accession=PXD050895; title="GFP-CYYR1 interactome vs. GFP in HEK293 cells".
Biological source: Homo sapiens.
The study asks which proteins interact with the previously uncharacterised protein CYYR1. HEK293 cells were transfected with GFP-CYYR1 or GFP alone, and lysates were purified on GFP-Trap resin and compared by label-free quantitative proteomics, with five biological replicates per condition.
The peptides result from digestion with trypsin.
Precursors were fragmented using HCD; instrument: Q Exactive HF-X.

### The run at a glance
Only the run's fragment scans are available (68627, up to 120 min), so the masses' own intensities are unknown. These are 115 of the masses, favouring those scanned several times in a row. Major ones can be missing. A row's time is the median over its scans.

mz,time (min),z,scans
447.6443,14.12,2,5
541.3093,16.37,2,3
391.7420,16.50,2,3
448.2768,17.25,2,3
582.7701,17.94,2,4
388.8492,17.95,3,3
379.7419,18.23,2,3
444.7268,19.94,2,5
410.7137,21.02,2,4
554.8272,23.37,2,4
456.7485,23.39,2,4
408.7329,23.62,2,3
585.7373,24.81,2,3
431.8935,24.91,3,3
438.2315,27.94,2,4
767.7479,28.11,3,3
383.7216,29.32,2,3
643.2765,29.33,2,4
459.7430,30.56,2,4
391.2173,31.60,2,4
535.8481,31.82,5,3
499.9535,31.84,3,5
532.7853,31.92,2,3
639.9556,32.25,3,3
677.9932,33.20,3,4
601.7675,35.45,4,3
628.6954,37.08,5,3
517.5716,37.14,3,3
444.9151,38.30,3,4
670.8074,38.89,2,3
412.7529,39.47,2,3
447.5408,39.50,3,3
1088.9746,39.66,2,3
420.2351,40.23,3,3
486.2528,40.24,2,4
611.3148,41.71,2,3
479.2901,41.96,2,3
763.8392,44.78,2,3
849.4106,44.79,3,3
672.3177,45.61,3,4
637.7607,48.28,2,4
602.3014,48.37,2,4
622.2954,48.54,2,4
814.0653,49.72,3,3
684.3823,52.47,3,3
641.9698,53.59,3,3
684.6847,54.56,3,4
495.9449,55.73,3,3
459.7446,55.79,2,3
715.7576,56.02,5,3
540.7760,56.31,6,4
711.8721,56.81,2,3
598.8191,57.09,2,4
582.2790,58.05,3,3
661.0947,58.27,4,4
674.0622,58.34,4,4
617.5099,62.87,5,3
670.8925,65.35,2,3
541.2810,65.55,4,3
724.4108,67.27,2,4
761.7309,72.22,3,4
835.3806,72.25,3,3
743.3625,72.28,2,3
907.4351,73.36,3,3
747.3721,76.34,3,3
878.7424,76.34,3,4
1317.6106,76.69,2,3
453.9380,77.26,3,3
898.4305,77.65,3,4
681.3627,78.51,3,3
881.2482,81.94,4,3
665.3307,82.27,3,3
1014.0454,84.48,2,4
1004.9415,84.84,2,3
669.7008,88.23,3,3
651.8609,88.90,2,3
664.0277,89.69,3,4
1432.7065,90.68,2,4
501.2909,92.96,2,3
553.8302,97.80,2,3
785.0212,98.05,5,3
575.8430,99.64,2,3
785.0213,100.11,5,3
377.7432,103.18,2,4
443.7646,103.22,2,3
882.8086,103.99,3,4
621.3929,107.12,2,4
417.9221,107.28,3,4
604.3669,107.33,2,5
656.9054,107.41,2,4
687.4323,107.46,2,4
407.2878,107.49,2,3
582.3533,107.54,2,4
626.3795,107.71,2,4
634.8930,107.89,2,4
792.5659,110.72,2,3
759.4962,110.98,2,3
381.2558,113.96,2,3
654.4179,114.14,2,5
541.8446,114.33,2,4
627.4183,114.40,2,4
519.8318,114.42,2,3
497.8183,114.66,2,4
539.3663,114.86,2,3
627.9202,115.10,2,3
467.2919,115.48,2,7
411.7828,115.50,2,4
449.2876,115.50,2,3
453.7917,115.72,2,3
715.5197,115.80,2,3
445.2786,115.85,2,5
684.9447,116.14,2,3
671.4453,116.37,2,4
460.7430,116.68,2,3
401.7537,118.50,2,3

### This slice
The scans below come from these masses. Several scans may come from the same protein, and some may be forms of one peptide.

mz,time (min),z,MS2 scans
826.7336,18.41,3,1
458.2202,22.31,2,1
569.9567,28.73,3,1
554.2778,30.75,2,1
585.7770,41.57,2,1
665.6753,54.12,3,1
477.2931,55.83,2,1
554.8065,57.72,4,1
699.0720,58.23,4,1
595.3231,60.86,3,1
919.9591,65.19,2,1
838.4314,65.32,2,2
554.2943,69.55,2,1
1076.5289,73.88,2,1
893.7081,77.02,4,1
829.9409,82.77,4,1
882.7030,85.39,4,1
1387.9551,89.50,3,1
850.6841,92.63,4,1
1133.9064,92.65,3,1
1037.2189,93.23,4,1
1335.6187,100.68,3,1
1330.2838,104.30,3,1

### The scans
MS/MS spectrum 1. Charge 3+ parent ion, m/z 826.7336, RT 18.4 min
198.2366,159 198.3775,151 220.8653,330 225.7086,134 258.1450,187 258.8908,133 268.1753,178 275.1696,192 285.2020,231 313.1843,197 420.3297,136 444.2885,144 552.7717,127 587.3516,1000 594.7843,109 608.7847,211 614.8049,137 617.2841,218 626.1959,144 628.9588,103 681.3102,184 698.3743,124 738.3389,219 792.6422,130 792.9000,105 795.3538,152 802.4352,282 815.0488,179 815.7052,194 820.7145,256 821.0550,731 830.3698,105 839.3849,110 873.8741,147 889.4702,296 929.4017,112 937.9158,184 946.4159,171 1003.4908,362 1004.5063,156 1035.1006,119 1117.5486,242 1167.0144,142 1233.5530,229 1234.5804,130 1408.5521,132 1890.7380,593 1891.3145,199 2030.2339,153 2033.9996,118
Hits: {"KRPFEESETEQNNSSQPSKQK": "99%"}
Protein: Leucine-rich repeat-containing protein 42 (LRRC42, Q9Y546)
What each peak is:
* 258.1450 = y2-NH3+
* 268.1753 = b2-NH3+
* 275.1696 = y2+
* 285.2020 = b2+
* 313.1843 = int PSK
* 552.7717 = b9++
* 587.3516 = y5+
* 608.7847 = b10-NH3++
* 614.8049 = y11-NH3++
* 617.2841 = b10++
* 681.3102 = b11++
* 698.3743 = y6-NH3+
* 738.3389 = b12++
* 795.3538 = b13++
* 802.4352 = y7+
* 820.7145 = p-H2O+++
* 821.0550 = p-NH3+++
* 830.3698 = b14-NH3++
* 873.8741 = b15-NH3++
* 889.4702 = y8+
* 937.9158 = b16-NH3++
* 946.4159 = b16++
* 1003.4908 = b8+
* 1117.5486 = y10+
* 1167.0144 = y20-NH3++
* 1233.5530 = b10+

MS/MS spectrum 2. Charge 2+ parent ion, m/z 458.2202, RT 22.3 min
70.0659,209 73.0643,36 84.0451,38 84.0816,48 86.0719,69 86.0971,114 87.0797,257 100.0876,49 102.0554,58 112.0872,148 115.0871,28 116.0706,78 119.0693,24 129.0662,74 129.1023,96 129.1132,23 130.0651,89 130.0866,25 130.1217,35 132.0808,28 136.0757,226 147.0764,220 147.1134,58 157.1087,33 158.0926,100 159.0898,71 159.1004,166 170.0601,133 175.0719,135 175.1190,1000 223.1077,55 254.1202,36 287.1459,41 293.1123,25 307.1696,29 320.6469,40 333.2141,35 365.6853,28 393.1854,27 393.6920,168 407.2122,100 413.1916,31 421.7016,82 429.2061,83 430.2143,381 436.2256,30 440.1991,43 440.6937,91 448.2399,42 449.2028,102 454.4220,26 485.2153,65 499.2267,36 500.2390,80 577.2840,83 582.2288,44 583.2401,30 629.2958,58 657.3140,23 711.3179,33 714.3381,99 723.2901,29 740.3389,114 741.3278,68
Hits: none found

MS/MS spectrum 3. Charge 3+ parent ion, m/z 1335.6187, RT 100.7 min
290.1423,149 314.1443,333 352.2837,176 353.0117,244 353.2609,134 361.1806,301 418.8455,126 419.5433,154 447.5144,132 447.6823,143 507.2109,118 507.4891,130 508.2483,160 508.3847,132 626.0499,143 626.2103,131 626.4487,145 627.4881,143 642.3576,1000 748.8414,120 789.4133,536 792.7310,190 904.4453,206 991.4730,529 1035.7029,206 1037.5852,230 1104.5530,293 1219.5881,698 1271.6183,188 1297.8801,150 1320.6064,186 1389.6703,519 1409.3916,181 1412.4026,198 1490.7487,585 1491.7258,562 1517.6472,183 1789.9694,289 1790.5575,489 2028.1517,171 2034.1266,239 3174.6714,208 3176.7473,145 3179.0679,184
Hits: {"NQAFGM[Oxidation]NNSLSSNIFNGTDGSENVTGLDLSDFPALADR": "90%"}
Protein: CCR4-NOT transcription complex subunit 2 (CNOT2, Q9NZN8)
What each peak is:
* 290.1423 = y2+
* 314.1443 = b3+
* 361.1806 = y3+
* 642.3576 = y6+
* 789.4133 = y7+
* 904.4453 = y8+
* 991.4730 = y9+
* 1104.5530 = y10+
* 1219.5881 = y11+
* 1389.6703 = y13+
* 1490.7487 = y14+

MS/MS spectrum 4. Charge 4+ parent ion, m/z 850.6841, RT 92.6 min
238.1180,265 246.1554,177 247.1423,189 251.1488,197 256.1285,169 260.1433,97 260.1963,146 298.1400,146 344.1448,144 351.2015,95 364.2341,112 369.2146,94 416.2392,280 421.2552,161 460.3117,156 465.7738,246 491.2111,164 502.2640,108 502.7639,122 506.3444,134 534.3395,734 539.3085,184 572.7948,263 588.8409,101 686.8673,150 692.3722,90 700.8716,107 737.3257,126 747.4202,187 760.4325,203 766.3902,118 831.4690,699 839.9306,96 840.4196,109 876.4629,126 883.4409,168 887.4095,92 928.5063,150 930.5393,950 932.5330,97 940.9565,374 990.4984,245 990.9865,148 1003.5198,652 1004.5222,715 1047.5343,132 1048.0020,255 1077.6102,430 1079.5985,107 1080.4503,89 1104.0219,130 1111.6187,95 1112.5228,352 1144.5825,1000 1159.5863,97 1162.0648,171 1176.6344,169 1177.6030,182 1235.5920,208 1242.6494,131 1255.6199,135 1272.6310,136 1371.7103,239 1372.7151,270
Hits: {"LHLGIPEAVFVEDVDSFMKQPGNETADTVLK": "99%"}
Protein: Prefoldin subunit 3 (VBP1, P61758)
What each peak is:
* 247.1423 = int VF
* 251.1488 = b2+
* 260.1433 = int MK
* 260.1963 = y2+
* 298.1400 = int PEA
* 344.1448 = int VED
* 364.2341 = b3+
* 416.2392 = b8++
* 421.2552 = b4+
* 460.3117 = y4+
* 465.7738 = b9++
* 491.2111 = int FVED
* 506.3444 = a5+
* 534.3395 = b5+
* 539.3085 = b10++
* 572.7948 = y11++
* 588.8409 = b11++
* 700.8716 = y13++
* 747.4202 = y7+
* 760.4325 = b7+
* 766.3902 = y14++
* 831.4690 = b8+
* 839.9306 = y15++
* 876.4629 = y8+
* 883.4409 = y16++
* 930.5393 = b9+
* 940.9565 = y17++
* 1047.5343 = y10+
* 1048.0020 = y19++
* 1077.6102 = b10+
* 1112.5228 = y20++
* 1144.5825 = y11+
* 1162.0648 = y21++
* 1235.5920 = y22++
* 1255.6199 = y12-NH3+
* 1272.6310 = y12+

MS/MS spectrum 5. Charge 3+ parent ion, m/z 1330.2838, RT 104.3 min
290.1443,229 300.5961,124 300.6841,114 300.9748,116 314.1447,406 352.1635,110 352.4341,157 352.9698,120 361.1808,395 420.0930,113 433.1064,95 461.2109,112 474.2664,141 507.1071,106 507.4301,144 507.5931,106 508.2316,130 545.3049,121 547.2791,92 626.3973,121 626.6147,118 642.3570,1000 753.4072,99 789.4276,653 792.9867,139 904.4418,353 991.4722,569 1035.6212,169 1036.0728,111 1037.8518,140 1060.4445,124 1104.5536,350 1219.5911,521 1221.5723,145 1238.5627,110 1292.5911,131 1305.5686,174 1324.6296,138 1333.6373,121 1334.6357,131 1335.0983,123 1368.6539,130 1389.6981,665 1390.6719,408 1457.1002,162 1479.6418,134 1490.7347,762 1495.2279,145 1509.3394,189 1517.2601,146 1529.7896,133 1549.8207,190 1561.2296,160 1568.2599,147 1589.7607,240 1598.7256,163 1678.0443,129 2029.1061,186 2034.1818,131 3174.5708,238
Against scan 3, the neutral mass is about 16.00 Da lighter. The peaks in common include that scan's y6+, y7+, y8+, y9+, y10+, y11+, y13+ and y14+.
Hits: {"NQAFGMNNSLSSNIFNGTDGSENVTGLDLSDFPALADR": "90%"}
Protein: CCR4-NOT transcription complex subunit 2 (CNOT2, Q9NZN8)
What each peak is:
* 290.1443 = y2+
* 314.1447 = b3+
* 361.1808 = y3+
* 461.2109 = b4+
* 474.2664 = y4+
* 545.3049 = y5+
* 642.3570 = y6+
* 789.4276 = y7+
* 904.4418 = y8+
* 991.4722 = y9+
* 1060.4445 = b10-NH3+
* 1104.5536 = y10+
* 1219.5911 = y11+
* 1324.6296 = p-NH3+++
* 1389.6981 = y13+
* 1490.7347 = y14+

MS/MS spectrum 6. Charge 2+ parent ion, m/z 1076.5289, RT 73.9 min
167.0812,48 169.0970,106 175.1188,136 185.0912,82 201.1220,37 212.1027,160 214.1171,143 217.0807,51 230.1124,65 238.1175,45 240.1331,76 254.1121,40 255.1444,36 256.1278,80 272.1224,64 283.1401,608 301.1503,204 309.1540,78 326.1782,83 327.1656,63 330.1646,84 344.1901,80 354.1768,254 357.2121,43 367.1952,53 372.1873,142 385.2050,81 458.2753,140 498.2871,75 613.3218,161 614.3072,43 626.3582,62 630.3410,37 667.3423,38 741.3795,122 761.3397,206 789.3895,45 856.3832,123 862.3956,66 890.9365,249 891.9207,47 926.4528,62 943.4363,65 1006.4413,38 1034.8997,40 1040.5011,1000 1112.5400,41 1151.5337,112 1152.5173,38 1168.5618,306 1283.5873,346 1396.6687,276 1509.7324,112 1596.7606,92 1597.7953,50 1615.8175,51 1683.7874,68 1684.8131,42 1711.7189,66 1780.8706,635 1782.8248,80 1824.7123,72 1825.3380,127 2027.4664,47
Hits: none found

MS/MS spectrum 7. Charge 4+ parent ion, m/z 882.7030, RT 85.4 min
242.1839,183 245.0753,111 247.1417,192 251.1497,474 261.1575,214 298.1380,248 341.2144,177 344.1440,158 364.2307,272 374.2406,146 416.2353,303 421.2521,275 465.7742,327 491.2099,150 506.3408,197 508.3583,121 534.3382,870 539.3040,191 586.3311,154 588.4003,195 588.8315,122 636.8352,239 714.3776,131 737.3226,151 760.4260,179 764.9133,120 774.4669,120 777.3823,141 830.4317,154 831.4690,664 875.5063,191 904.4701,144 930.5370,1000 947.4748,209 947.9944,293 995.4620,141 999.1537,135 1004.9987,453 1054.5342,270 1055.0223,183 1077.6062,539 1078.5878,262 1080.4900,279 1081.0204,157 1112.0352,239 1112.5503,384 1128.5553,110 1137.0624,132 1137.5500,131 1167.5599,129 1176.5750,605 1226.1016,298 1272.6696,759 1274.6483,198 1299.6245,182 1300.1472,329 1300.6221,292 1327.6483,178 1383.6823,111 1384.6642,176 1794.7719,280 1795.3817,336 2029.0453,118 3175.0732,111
Relative to scan 4, the neutral mass is about 128.08 Da heavier. The peaks in common include scan 4's b7+, b8+, b8++, b9+, b9++, b10+, b10++ and b11++. Shifted by that mass, divided by the ion's charge: scan 4's y4+ to 588.4003 (y5+ here), y7+ to 875.5063 (y8+ here), y11+ to 1272.6696 (y12+ here), y11++ to 636.8352 (y12++ here), y13++ to 764.9133 (y14++ here).
Hits: {"LHLGIPEAVFVEDVDSFMKQPGNETADTVLKK": "99%"}
Protein: Prefoldin subunit 3 (VBP1, P61758)
What each peak is:
* 242.1839 = int LK
* 245.0753 = int ED
* 247.1417 = int VF
* 251.1497 = b2+
* 298.1380 = int PEA
* 344.1440 = int VED
* 364.2307 = b3+
* 416.2353 = b8++
* 421.2521 = b4+
* 465.7742 = b9++
* 491.2099 = int FVED
* 506.3408 = a5+
* 534.3382 = b5+
* 539.3040 = b10++
* 588.4003 = y5+
* 588.8315 = b11++
* 636.8352 = y12++
* 760.4260 = b7+
* 764.9133 = y14++
* 774.4669 = y7+
* 830.4317 = y15++
* 831.4690 = b8+
* 875.5063 = y8+
* 930.5370 = b9+
* 947.4748 = y17++
* 1004.9987 = y18++
* 1054.5342 = y19++
* 1077.6062 = b10+
* 1112.0352 = y20++
* 1128.5553 = b20++
* 1167.5599 = y21-H2O++
* 1176.5750 = y21++
* 1226.1016 = y22++
* 1272.6696 = y12+
* 1299.6245 = y23++
* 1383.6823 = y13-NH3+
* 1384.6642 = y25++

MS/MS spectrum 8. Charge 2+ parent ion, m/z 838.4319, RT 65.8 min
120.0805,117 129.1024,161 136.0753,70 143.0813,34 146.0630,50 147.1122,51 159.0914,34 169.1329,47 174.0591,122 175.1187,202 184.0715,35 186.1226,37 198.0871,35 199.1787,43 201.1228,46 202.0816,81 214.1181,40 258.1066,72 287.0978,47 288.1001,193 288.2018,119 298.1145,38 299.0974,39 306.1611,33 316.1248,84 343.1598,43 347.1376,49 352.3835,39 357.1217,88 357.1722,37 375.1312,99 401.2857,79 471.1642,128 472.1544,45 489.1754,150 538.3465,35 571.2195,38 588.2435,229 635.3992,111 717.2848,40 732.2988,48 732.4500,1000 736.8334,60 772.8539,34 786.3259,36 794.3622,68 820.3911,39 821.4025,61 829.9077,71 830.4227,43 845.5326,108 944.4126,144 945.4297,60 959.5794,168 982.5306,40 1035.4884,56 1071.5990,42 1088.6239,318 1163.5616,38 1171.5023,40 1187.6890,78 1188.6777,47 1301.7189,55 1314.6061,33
Hits: {"[Acetyl]-MNSNVENLPPHIIR": "99%"}
Protein: Ubiquitin-conjugating enzyme E2 S (UBE2S, Q16763)
What each peak is:
* 146.0630 = a1+
* 174.0591 = b1+
* 175.1187 = y1+
* 184.0715 = int NS-H2O
* 186.1226 = int NV-CO
* 202.0816 = int NS
* 214.1181 = int NV
* 288.1001 = b2+
* 288.2018 = y2+
* 298.1145 = int NSN-H2O
* 316.1248 = int NSN
* 343.1598 = int NVE
* 347.1376 = a3+
* 357.1217 = b3-H2O+
* 375.1312 = b3+
* 401.2857 = y3+
* 471.1642 = b4-H2O+
* 472.1544 = b4-NH3+
* 489.1754 = b4+
* 538.3465 = y4+
* 571.2195 = b5-NH3+
* 588.2435 = b5+
* 635.3992 = y5+
* 717.2848 = b6+
* 732.4500 = y6+
* 829.9077 = p-NH3++
* 845.5326 = y7+
* 944.4126 = b8+
* 959.5794 = y8+
* 1071.5990 = y9-NH3+
* 1088.6239 = y9+
* 1187.6890 = y10+
* 1301.7189 = y11+

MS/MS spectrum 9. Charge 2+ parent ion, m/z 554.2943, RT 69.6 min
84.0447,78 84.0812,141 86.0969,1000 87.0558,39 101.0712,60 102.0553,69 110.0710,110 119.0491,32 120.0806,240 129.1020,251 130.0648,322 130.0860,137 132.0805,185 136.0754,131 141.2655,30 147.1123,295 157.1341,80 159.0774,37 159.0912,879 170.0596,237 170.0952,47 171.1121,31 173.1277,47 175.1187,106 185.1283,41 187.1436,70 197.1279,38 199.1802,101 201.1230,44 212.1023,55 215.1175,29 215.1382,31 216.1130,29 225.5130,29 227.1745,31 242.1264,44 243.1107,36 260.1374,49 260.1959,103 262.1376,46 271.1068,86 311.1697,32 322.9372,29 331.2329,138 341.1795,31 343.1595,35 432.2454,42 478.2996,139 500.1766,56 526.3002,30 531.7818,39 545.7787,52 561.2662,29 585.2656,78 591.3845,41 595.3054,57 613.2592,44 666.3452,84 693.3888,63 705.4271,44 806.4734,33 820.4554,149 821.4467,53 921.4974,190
Hits: {"WTDNIFAIK": "99%"}
Protein: Meiotic nuclear division protein 1 homolog (MND1, Q9BWT6)
What each peak is:
* 84.0812 = imm(K-NH3)
* 86.0969 = imm(L/I)
* 87.0558 = imm(N)
* 120.0806 = imm(F)
* 129.1020 = y1-H2O+
* 130.0860 = y1-NH3+
* 147.1123 = y1+
* 157.1341 = int AI-CO
* 159.0912 = imm(W)
* 185.1283 = int AI
* 260.1374 = a2+
* 260.1959 = y2+
* 331.2329 = y3+
* 343.1595 = int DNI
* 478.2996 = y4+
* 500.1766 = b4-NH3+
* 545.7787 = p-NH3++
* 591.3845 = y5+
* 613.2592 = b5-NH3+
* 705.4271 = y6+
* 820.4554 = y7+
* 921.4974 = y8+

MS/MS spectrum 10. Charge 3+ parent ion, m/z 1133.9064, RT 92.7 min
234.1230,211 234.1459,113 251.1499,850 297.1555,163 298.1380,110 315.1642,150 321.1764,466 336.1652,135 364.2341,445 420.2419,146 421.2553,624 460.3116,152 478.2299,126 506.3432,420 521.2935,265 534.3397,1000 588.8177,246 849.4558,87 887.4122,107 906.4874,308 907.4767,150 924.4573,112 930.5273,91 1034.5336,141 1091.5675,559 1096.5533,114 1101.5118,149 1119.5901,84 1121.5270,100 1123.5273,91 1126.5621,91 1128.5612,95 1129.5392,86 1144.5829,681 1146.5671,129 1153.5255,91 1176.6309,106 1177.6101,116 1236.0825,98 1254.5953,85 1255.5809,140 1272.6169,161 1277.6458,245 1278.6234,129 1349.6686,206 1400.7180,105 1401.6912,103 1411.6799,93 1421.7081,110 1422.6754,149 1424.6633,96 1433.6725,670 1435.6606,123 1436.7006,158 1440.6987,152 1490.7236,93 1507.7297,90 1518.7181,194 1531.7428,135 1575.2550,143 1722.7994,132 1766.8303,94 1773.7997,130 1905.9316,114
Same neutral mass as scan 4, at another charge and at about the same time. Recurring here: that scan's b2+, b3+, b4+, b5+, b9+, y4+ and y11+.
Hits: {"LHLGIPEAVFVEDVDSFMKQPGNETADTVLK": "90%"}
Protein: Prefoldin subunit 3 (VBP1, P61758)
What each peak is:
* 251.1499 = b2+
* 298.1380 = int PEA
* 364.2341 = b3+
* 421.2553 = b4+
* 460.3116 = y4+
* 506.3432 = a5+
* 534.3397 = b5+
* 930.5273 = b9+
* 1126.5621 = y11-H2O+
* 1128.5612 = b20++
* 1144.5829 = y11+
* 1153.5255 = y21-NH3++
* 1400.7180 = y13+
* 1424.6633 = y26-H2O++
* 1433.6725 = y26++
* 1518.7181 = y28++

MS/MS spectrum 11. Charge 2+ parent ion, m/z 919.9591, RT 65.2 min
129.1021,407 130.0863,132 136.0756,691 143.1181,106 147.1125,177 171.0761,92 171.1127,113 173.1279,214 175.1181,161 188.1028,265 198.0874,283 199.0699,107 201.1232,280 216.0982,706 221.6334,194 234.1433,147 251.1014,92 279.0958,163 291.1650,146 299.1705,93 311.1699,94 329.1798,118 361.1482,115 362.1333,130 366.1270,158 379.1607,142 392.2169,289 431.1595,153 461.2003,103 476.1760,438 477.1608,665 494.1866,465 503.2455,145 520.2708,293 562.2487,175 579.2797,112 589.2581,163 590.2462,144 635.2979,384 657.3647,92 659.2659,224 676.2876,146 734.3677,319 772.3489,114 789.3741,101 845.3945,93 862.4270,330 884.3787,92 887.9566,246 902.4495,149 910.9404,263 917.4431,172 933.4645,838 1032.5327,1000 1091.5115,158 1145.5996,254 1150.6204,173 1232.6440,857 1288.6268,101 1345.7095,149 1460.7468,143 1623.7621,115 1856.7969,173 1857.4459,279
Hits: {"QSYDISIVAQVDQTGSK": "99%"}
Protein: Histone-arginine methyltransferase CARM1 (CARM1, Q86X55)
What each peak is:
* 129.1021 = y1-H2O+
* 130.0863 = y1-NH3+
* 136.0756 = imm(Y)
* 143.1181 = int VA-CO
* 147.1125 = y1+
* 171.1127 = int VA
* 173.1279 = int IS-CO
* 188.1028 = a2+
* 198.0874 = b2-H2O+
* 199.0699 = b2-NH3+
* 201.1232 = int IS
* 216.0982 = b2+
* 234.1433 = y2+
* 251.1014 = int SY
* 279.0958 = int YD
* 291.1650 = y3+
* 299.1705 = int VAQ
* 361.1482 = b3-H2O+
* 362.1333 = b3-NH3+
* 366.1270 = int SYD
* 379.1607 = b3+
* 392.2169 = y4+
* 476.1760 = b4-H2O+
* 477.1608 = b4-NH3+
* 494.1866 = b4+
* 503.2455 = y5-NH3+
* 520.2708 = y5+
* 589.2581 = b5-H2O+
* 590.2462 = b5-NH3+
* 635.2979 = y6+
* 676.2876 = b6-H2O+
* 734.3677 = y7+
* 789.3741 = b7-H2O+
* 845.3945 = y8-NH3+
* 862.4270 = y8+
* 910.9404 = p-H2O++
* 933.4645 = y9+
* 1032.5327 = y10+
* 1145.5996 = y11+
* 1232.6440 = y12+
* 1345.7095 = y13+
* 1460.7468 = y14+

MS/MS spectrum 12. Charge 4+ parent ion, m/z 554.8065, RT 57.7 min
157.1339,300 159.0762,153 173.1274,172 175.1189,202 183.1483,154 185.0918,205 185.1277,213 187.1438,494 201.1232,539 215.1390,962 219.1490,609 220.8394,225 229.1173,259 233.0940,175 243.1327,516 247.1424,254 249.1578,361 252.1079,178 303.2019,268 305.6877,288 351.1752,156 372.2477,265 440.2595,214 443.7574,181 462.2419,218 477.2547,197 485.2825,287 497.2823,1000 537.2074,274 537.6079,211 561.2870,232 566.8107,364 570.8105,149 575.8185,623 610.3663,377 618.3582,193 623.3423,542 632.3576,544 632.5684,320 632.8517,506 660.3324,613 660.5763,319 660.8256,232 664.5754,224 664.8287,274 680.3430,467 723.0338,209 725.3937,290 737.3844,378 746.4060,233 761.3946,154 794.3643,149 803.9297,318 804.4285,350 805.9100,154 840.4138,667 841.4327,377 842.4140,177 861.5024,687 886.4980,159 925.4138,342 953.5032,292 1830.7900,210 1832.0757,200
Hits: {"YIRKPIDYTILDDIGHGVK": "99%"}
Protein: Abl interactor 2 (ABI2, Q9NYB9)
What each peak is:
* 249.1578 = a2+
* 252.1079 = int GHG
* 303.2019 = y3+
* 305.6877 = y6++
* 351.1752 = int GHGV
* 440.2595 = y4+
* 443.7574 = b7++
* 477.2547 = y9++
* 497.2823 = y5+
* 566.8107 = b9-H2O++
* 575.8185 = b9++
* 610.3663 = y6+
* 623.3423 = b10-H2O++
* 632.3576 = b10++
* 725.3937 = y7+
* 746.4060 = b12++
* 803.9297 = b13++
* 804.4285 = b13++ 13C
* 840.4138 = y8+
* 886.4980 = b7+
* 953.5032 = y9+

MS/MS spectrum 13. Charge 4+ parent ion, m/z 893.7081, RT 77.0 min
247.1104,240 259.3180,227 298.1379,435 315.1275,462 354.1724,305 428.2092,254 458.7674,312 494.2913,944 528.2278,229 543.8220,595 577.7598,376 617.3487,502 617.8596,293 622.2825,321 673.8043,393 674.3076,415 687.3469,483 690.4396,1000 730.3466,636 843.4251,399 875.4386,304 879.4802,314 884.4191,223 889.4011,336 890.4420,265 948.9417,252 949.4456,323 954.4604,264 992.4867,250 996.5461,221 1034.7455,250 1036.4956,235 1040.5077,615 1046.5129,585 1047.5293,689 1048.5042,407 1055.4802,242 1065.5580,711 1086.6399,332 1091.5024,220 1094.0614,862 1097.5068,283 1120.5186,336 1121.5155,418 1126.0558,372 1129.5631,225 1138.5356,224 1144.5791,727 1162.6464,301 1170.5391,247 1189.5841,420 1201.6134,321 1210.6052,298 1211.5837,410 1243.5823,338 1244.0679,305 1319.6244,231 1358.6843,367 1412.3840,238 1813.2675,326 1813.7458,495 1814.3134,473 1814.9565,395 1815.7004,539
Hits: {"RLHLGIPEAVFVEDVDSFM[Oxidation]KQPGNETADTVLK": "90%"}
Protein: Prefoldin subunit 3 (VBP1, P61758)
What each peak is:
* 298.1379 = int PEA
* 458.7674 = b8++
* 494.2913 = b9++
* 543.8220 = b10++
* 617.3487 = b11++
* 690.4396 = b6+
* 948.9417 = y17++
* 949.4456 = y17++ 13C
* 1047.5293 = y10+
* 1086.6399 = b10+
* 1120.5186 = y20++
* 1144.5791 = y11+
* 1211.5837 = y22-CH4SO++
* 1243.5823 = y22++
* 1319.6244 = y24-H2O++

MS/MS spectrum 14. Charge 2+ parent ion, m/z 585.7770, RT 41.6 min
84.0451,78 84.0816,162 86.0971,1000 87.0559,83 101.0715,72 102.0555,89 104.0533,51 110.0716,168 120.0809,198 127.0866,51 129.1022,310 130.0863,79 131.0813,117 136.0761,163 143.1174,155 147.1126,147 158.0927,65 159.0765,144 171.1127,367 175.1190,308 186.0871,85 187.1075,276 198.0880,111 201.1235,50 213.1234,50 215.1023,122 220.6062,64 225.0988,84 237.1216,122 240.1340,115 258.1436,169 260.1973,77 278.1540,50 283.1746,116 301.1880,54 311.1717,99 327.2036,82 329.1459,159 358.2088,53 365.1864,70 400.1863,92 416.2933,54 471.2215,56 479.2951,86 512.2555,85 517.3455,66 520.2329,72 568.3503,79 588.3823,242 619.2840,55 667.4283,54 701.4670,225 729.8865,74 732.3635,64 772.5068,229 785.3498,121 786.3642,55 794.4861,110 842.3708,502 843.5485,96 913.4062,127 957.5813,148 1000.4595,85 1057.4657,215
Hits: {"LGSAGGTDFSMK": "99%"}
Protein: Protein unc-45 homolog A (UNC45A, Q9H3U1)
What each peak is:
* 84.0816 = imm(K-NH3)
* 86.0971 = imm(L/I)
* 104.0533 = imm(M)
* 120.0809 = imm(F)
* 129.1022 = y1-H2O+
* 130.0863 = y1-NH3+
* 131.0813 = int SA-CO
* 143.1174 = a2+
* 147.1126 = y1+
* 159.0765 = int SA
* 171.1127 = b2+
* 186.0871 = int AGG
* 240.1340 = b3-H2O+
* 258.1436 = b3+
* 278.1540 = y2+
* 311.1717 = b4-H2O+
* 365.1864 = y3+
* 512.2555 = y4+
* 520.2329 = y11-H2O++
* 785.3498 = y7+
* 842.3708 = y8+
* 913.4062 = y9+
* 1057.4657 = y11+

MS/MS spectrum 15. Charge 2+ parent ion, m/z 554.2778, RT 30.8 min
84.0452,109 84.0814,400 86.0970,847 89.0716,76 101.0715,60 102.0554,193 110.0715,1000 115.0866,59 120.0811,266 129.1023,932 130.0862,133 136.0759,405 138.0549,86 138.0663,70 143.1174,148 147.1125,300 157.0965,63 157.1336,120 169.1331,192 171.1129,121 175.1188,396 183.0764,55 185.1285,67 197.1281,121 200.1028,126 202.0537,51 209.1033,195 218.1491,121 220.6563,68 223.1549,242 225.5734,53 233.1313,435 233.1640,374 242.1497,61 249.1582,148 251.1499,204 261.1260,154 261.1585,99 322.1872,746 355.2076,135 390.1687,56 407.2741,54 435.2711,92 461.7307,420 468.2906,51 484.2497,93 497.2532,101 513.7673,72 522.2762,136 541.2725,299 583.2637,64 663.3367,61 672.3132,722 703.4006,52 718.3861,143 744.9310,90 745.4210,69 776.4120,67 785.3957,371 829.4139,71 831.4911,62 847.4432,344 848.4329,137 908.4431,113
Hits: {"M[Oxidation]LESYLHAK": "99%"}
Protein: Histone-arginine methyltransferase CARM1 (CARM1, Q86X55)
What each peak is:
* 84.0452 = imm(E-H2O)
* 84.0814 = imm(K-NH3)
* 86.0970 = imm(L/I)
* 102.0554 = imm(E)
* 110.0715 = imm(H)
* 129.1023 = y1-H2O+
* 130.0862 = y1-NH3+
* 136.0759 = imm(Y)
* 147.1125 = y1+
* 197.1281 = b2-CH4SO+
* 218.1491 = y2+
* 233.1313 = a2+
* 261.1260 = b2+
* 322.1872 = int LHA
* 355.2076 = y3+
* 390.1687 = b3+
* 468.2906 = y4+
* 522.2762 = p-CH4SO++
* 718.3861 = y6+
* 829.4139 = y7-H2O+

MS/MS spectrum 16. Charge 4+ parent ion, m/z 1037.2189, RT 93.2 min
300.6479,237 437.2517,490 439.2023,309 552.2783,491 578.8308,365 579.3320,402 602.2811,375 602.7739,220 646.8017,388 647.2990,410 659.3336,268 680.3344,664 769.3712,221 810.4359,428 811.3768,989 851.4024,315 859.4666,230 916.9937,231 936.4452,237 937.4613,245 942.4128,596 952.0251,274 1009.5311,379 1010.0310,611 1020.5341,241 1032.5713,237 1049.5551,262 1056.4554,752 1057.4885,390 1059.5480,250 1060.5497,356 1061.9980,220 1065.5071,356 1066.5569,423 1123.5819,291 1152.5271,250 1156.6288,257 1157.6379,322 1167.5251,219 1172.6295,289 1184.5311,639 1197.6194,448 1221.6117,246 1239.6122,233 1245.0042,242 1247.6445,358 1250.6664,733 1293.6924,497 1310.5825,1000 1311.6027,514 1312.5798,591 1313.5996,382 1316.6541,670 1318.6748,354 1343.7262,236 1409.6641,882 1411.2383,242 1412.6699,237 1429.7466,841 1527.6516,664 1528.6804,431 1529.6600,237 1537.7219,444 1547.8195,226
Hits: {"SVFSERTEESSAVQYFQFYGYLSQQQNMMQDYVR": "90%"}
Protein: Histone-arginine methyltransferase CARM1 (CARM1, Q86X55)
What each peak is:
* 437.2517 = y3+
* 552.2783 = y4+
* 646.8017 = b12-H2O++
* 647.2990 = b12-H2O++ 13C
* 680.3344 = y5+
* 769.3712 = b14++
* 811.3768 = y6+
* 936.4452 = b8+
* 942.4128 = y7+
* 1056.4554 = y8+
* 1061.9980 = b18++
* 1152.5271 = b10+
* 1184.5311 = y9+
* 1310.5825 = b12+
* 1312.5798 = y10+
* 1409.6641 = b13+
* 1527.6516 = y12+
* 1537.7219 = b14+

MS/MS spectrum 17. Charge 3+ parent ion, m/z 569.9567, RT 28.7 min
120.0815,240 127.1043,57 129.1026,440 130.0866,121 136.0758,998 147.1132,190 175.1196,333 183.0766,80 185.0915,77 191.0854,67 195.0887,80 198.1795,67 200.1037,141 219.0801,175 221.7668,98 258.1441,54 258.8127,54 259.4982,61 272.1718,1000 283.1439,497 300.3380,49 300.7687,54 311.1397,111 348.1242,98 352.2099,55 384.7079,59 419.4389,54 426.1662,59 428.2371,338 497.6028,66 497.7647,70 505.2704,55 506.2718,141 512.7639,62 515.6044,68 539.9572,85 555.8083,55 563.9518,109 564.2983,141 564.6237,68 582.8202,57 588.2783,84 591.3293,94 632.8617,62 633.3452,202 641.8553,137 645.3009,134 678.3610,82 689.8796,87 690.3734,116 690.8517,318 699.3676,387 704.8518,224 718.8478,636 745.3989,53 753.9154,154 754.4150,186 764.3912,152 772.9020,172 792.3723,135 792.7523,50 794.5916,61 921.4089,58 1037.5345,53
Hits: {"YFDTAVSRPGRGEPR": "99%"}
Protein: HLA class I histocompatibility antigen, C alpha chain (HLA-C, P10321)
What each peak is:
* 120.0815 = imm(F)
* 136.0758 = imm(Y)
* 175.1196 = y1+
* 258.1441 = int AVS
* 272.1718 = y2+
* 283.1439 = a2+
* 311.1397 = b2+
* 384.7079 = y7++
* 426.1662 = b3+
* 428.2371 = y12+++
* 497.7647 = y9-NH3++
* 506.2718 = y9++
* 515.6044 = y14+++
* 555.8083 = y10++
* 563.9518 = p-H2O+++
* 582.8202 = y11-NH3++
* 591.3293 = y11++
* 633.3452 = y12-NH3++
* 641.8553 = y12++
* 690.8517 = y13-NH3++
* 699.3676 = y13++
* 718.8478 = b13++
* 764.3912 = y14-NH3++
* 772.9020 = y14++

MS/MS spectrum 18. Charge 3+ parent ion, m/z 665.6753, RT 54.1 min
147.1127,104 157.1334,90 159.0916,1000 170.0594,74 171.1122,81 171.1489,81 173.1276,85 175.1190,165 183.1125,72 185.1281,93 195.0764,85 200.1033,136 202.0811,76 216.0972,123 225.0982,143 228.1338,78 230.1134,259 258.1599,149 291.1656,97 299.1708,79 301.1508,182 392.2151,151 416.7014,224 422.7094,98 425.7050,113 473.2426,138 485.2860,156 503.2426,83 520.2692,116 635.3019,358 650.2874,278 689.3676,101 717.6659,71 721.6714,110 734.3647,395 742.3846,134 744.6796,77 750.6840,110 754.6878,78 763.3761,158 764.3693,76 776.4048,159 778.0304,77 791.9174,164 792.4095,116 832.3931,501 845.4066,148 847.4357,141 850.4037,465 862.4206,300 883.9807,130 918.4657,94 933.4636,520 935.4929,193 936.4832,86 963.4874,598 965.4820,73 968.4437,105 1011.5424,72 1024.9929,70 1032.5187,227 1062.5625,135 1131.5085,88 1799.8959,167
Relative to scan 11, the neutral mass is about 156.10 Da heavier. Shared peaks include that scan's y3+, y4+, y5+, y6+, y7+, y8+, y9+ and y10+. Moved by the same mass: that scan's b4+ to 650.2874 (b5+ here).
Hits: {"RQSYDISIVAQVDQTGSK": "99%"}
Protein: Histone-arginine methyltransferase CARM1 (CARM1, Q86X55)
What each peak is:
* 147.1127 = y1+
* 171.1122 = int VA
* 200.1033 = int AQ
* 216.0972 = int QS
* 228.1338 = int QV
* 230.1134 = int QT
* 291.1656 = y3+
* 299.1708 = int VAQ
* 392.2151 = y4+
* 416.7014 = b7-H2O++
* 422.7094 = y8-H2O++
* 425.7050 = b7++
* 473.2426 = b8-H2O++
* 503.2426 = y5-NH3+
* 520.2692 = y5+
* 635.3019 = y6+
* 650.2874 = b5+
* 734.3647 = y7+
* 763.3761 = b6+
* 832.3931 = b7-H2O+
* 845.4066 = y8-NH3+
* 850.4037 = b7+
* 862.4206 = y8+
* 933.4636 = y9+
* 935.4929 = a8+
* 963.4874 = b8+
* 1032.5187 = y10+
* 1062.5625 = b9+

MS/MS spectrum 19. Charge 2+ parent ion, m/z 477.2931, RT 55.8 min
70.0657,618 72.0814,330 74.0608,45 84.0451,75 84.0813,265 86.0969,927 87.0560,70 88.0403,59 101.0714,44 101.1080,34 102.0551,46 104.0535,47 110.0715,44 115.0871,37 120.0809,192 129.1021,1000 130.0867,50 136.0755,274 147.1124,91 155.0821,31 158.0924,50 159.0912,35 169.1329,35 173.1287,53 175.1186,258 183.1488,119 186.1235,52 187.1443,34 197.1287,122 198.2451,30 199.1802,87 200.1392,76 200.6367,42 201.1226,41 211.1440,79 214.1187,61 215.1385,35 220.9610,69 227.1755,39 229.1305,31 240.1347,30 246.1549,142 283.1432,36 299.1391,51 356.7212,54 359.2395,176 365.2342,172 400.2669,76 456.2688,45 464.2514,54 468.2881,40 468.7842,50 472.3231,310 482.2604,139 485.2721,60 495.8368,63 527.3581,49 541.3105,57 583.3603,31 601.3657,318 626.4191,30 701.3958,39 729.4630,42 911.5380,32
Hits: {"[Gln->pyro-Glu]-QLKEILAR": "99%"}
Protein: E3 ubiquitin-protein ligase RNF34 (RNF34, Q969K3) (or a close relative)
What each peak is:
* 84.0451 = a1+
* 84.0813 = imm(K-NH3)
* 86.0969 = imm(L/I)
* 101.0714 = imm(Q)
* 101.1080 = imm(K)
* 102.0551 = imm(E)
* 158.0924 = y1-NH3+
* 175.1186 = y1+
* 197.1287 = a2+
* 229.1305 = y2-NH3+
* 246.1549 = y2+
* 356.7212 = y6-NH3++
* 359.2395 = y3+
* 365.2342 = y6++
* 464.2514 = b4-H2O+
* 468.2881 = p-H2O++
* 472.3231 = y4+
* 482.2604 = b4+
* 583.3603 = y5-H2O+
* 601.3657 = y5+
* 729.4630 = y6+

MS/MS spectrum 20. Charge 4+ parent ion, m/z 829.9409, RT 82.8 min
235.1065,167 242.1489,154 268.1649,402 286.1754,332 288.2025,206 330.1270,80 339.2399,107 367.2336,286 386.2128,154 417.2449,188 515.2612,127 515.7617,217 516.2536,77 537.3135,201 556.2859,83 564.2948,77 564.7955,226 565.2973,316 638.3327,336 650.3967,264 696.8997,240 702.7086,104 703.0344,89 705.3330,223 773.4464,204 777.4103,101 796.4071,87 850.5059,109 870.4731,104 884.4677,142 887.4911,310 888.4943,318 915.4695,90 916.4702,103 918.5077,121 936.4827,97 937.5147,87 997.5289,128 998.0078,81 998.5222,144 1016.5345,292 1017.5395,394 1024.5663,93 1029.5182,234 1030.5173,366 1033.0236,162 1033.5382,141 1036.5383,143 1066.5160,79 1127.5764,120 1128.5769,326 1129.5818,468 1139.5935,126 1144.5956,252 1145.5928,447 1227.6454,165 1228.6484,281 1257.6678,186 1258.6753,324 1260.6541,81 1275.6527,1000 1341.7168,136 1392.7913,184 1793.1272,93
Hits: {"VLEKDAEVIVDWRPLDDALDSSSILYARK": "90%"}
Protein: TBC1 domain family member 15 (TBC1D15, Q8TC07)
What each peak is:
* 417.2449 = y7-NH3++
* 537.3135 = y4+
* 556.2859 = y15+++
* 638.3327 = b6-H2O+
* 650.3967 = y5+
* 702.7086 = y18+++
* 777.4103 = b13++
* 850.5059 = y7+
* 884.4677 = b8+
* 997.5289 = b9+
* 1024.5663 = y9+
* 1033.0236 = b18++
* 1139.5935 = y10+
* 1257.6678 = y22-H2O++
Likely interfering peptide: SVYAHFPINVVIQENGSLVEIR (3+), giving y2+ 288.2025, b6+ 705.3330, y7+ 773.4464, y8+ 887.4911, b8+ 915.4695, b10+ 1128.5769, b11+ 1227.6454

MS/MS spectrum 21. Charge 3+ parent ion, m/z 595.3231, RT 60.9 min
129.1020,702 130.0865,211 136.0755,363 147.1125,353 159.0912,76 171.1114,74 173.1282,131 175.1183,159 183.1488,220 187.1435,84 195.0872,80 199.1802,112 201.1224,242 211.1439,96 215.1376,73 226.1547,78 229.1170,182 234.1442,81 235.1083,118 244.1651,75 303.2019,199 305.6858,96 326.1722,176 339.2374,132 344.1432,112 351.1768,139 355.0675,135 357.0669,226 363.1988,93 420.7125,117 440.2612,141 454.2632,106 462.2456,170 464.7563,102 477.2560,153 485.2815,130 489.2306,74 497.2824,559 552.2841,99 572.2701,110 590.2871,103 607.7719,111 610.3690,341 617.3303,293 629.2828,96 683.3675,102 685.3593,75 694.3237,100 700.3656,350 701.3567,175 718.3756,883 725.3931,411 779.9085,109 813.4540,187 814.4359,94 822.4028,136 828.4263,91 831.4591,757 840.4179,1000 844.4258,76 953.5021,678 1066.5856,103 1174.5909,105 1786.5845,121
Compared with scan 12, the neutral mass is about 432.25 Da lighter. Shared peaks include that scan's y4+, y5+, y6+, y6++, y7+, y8+, y9+ and y9++.
Hits: {"KPIDYTILDDIGHGVK": "99%"}
Protein: Abl interactor 2 (ABI2, Q9NYB9)
What each peak is:
* 129.1020 = y1-H2O+
* 130.0865 = y1-NH3+
* 136.0755 = imm(Y)
* 147.1125 = y1+
* 171.1114 = int IG
* 183.1488 = int PI-CO
* 187.1435 = int TI-CO
* 195.0872 = int GH
* 201.1224 = int ID-CO
* 211.1439 = int PI
* 215.1376 = int TI
* 226.1547 = b2+
* 229.1170 = int ID
* 303.2019 = y3+
* 305.6858 = y6++
* 326.1722 = int PID
* 339.2374 = b3+
* 344.1432 = int LDD
* 351.1768 = b6-NH3++
* 363.1988 = y7++
* 420.7125 = y8++
* 440.2612 = y4+
* 454.2632 = b4+
* 477.2560 = y9++
* 489.2306 = int PIDY
* 497.2824 = y5+
* 610.3690 = y6+
* 617.3303 = b5+
* 700.3656 = b6-H2O+
* 718.3756 = b6+
* 725.3931 = y7+
* 779.9085 = y14++
* 813.4540 = b7-H2O+
* 814.4359 = b7-NH3+
* 822.4028 = y8-H2O+
* 828.4263 = y15++
* 831.4591 = b7+
* 840.4179 = y8+
* 953.5021 = y9+
* 1066.5856 = y10+
* 1174.5909 = b10+

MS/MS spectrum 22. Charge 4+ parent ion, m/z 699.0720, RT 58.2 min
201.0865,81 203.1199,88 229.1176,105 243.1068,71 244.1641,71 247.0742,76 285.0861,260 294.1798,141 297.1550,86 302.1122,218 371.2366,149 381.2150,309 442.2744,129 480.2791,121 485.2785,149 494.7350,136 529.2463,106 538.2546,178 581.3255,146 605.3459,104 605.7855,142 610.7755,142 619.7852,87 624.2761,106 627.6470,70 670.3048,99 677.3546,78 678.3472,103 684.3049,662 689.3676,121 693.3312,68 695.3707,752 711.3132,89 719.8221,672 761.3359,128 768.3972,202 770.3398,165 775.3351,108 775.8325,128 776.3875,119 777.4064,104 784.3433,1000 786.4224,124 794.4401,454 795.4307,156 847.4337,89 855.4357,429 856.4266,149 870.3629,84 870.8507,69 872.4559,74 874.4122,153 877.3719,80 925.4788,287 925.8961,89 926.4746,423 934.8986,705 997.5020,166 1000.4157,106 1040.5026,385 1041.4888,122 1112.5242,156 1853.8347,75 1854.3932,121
Hits: {"GHRGSEHLNSYEAEWDMVNTVSFK": "99%"}
Protein: TBC1 domain family member 15 (TBC1D15, Q8TC07)
What each peak is:
* 201.0865 = int EA
* 247.0742 = int DM
* 294.1798 = y2+
* 302.1122 = int WD
* 381.2150 = y3+
* 480.2791 = y4+
* 494.7350 = b9++
* 529.2463 = b10-H2O++
* 538.2546 = b10++
* 581.3255 = y5+
* 610.7755 = b11-H2O++
* 619.7852 = b11++
* 624.2761 = b6+
* 677.3546 = y6-H2O+
* 678.3472 = y6-NH3+
* 684.3049 = b12++
* 695.3707 = y6+
* 711.3132 = b13-NH3++
* 719.8221 = b13++
* 761.3359 = b7+
* 775.3351 = b14-H2O++
* 775.8325 = b14-NH3++
* 777.4064 = y7-NH3+
* 784.3433 = b14++
* 794.4401 = y7+
* 856.4266 = b8-H2O+
* 874.4122 = b8+
* 877.3719 = b15++
* 925.4788 = y8+
* 925.8961 = b16-H2O++
* 934.8986 = b16++
* 1000.4157 = b17++
* 1040.5026 = y9+

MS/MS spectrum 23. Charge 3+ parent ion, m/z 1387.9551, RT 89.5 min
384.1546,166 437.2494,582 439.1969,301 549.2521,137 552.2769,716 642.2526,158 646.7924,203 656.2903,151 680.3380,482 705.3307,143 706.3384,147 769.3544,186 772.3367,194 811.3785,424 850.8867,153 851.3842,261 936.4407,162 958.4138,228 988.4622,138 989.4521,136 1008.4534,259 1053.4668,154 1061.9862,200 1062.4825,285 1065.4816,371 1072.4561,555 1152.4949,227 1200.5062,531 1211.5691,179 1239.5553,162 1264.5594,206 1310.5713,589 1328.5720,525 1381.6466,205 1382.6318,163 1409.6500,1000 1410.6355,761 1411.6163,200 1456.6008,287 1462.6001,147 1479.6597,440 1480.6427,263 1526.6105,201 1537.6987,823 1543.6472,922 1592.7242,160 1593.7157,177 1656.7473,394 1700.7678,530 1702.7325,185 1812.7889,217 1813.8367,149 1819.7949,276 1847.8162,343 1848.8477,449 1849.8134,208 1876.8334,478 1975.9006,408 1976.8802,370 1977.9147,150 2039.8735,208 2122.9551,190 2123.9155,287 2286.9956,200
Relative to scan 16, the neutral mass is about 16.00 Da heavier. Recurring here: scan 16's b13+, b14+, b14++, b18++, y3+, y4+, y5+ and y6+. Shifted by that mass: that scan's y7+ to 958.4138, y8+ to 1072.4561, y9+ to 1200.5062, y10+ to 1328.5720, y12+ to 1543.6472.
Hits: {"SVFSERTEESSAVQYFQFYGYLSQQQNM[Oxidation]MQDYVR": "95%"}
Protein: Histone-arginine methyltransferase CARM1 (CARM1, Q86X55)
What each peak is:
* 384.1546 = int YGY
* 437.2494 = y3+
* 439.1969 = int QYF
* 552.2769 = y4+
* 646.7924 = b12-H2O++
* 680.3380 = y5+
* 705.3307 = b13++
* 706.3384 = b6+
* 769.3544 = b14++
* 772.3367 = y12++
* 811.3785 = y6+
* 850.8867 = b15++
* 851.3842 = b15++ 13C
* 936.4407 = b8+
* 958.4138 = y7+
* 988.4622 = b17++
* 1008.4534 = y8-CH4SO+
* 1053.4668 = b18-NH3++
* 1061.9862 = b18++
* 1062.4825 = b18++ 13C
* 1065.4816 = b9+
* 1072.4561 = y8+
* 1152.4949 = b10+
* 1200.5062 = y9+
* 1239.5553 = b11+
* 1310.5713 = b12+
* 1328.5720 = y10+
* 1381.6466 = a13+
* 1409.6500 = b13+
* 1479.6597 = y12-CH4SO+
* 1526.6105 = y12-NH3+
* 1537.6987 = b14+
* 1543.6472 = y12+
* 1593.7157 = b27-H2O++
* 1656.7473 = y13+
* 1700.7678 = b15+
* 1819.7949 = y14+
* 1847.8162 = b16+
* 1876.8334 = y15+
* 1975.9006 = b17+
* 2039.8735 = y16+
* 2122.9551 = b18+

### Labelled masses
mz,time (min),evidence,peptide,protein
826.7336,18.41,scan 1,KRPFEESETEQNNSSQPSKQK,LRRC42
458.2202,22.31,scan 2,unknown,-
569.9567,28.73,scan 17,YFDTAVSRPGRGEPR,HLA-C
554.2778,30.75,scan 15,M[Oxidation]LESYLHAK,CARM1
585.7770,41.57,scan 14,LGSAGGTDFSMK,UNC45A
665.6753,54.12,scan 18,RQSYDISIVAQVDQTGSK,CARM1
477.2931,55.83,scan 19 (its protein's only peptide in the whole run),[Gln->pyro-Glu]-QLKEILAR,RNF34 (or a close relative) (rests on one peptide)
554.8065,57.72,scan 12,YIRKPIDYTILDDIGHGVK,ABI2
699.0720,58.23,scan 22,GHRGSEHLNSYEAEWDMVNTVSFK,TBC1D15
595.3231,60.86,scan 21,KPIDYTILDDIGHGVK,ABI2
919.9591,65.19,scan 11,QSYDISIVAQVDQTGSK,CARM1
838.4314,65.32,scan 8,[Acetyl]-MNSNVENLPPHIIR,UBE2S
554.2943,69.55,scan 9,WTDNIFAIK,MND1
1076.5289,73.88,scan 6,unknown,-
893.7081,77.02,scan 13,RLHLGIPEAVFVEDVDSFM[Oxidation]KQPGNETADTVLK,VBP1
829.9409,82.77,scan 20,VLEKDAEVIVDWRPLDDALDSSSILYARK,TBC1D15
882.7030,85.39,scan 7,LHLGIPEAVFVEDVDSFMKQPGNETADTVLKK,VBP1
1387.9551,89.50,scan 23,SVFSERTEESSAVQYFQFYGYLSQQQNM[Oxidation]MQDYVR,CARM1
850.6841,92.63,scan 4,LHLGIPEAVFVEDVDSFMKQPGNETADTVLK,VBP1
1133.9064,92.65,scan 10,LHLGIPEAVFVEDVDSFMKQPGNETADTVLK,VBP1
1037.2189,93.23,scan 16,SVFSERTEESSAVQYFQFYGYLSQQQNMMQDYVR,CARM1
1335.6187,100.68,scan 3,NQAFGM[Oxidation]NNSLSSNIFNGTDGSENVTGLDLSDFPALADR,CNOT2
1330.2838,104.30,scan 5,NQAFGMNNSLSSNIFNGTDGSENVTGLDLSDFPALADR,CNOT2

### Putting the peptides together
- Scans 4, 7, 10 and 13: 3 peptides of Prefoldin subunit 3 (VBP1, P61758). These scans cover residues 20-52 of its 197 residues.
- Scans 11, 15, 16, 18 and 23: 4 peptides of Histone-arginine methyltransferase CARM1 (CARM1, Q86X55). These scans cover residues 135-168, 268-276 and 445-462 of its 608 residues.
- Scans 12 and 21: 2 peptides of Abl interactor 2 (ABI2, Q9NYB9). These scans cover residues 136-154 of its 513 residues.
- Scans 20 and 22: 2 peptides of TBC1 domain family member 15 (TBC1D15, Q8TC07). These scans cover residues 40-68 and 84-107 of its 691 residues.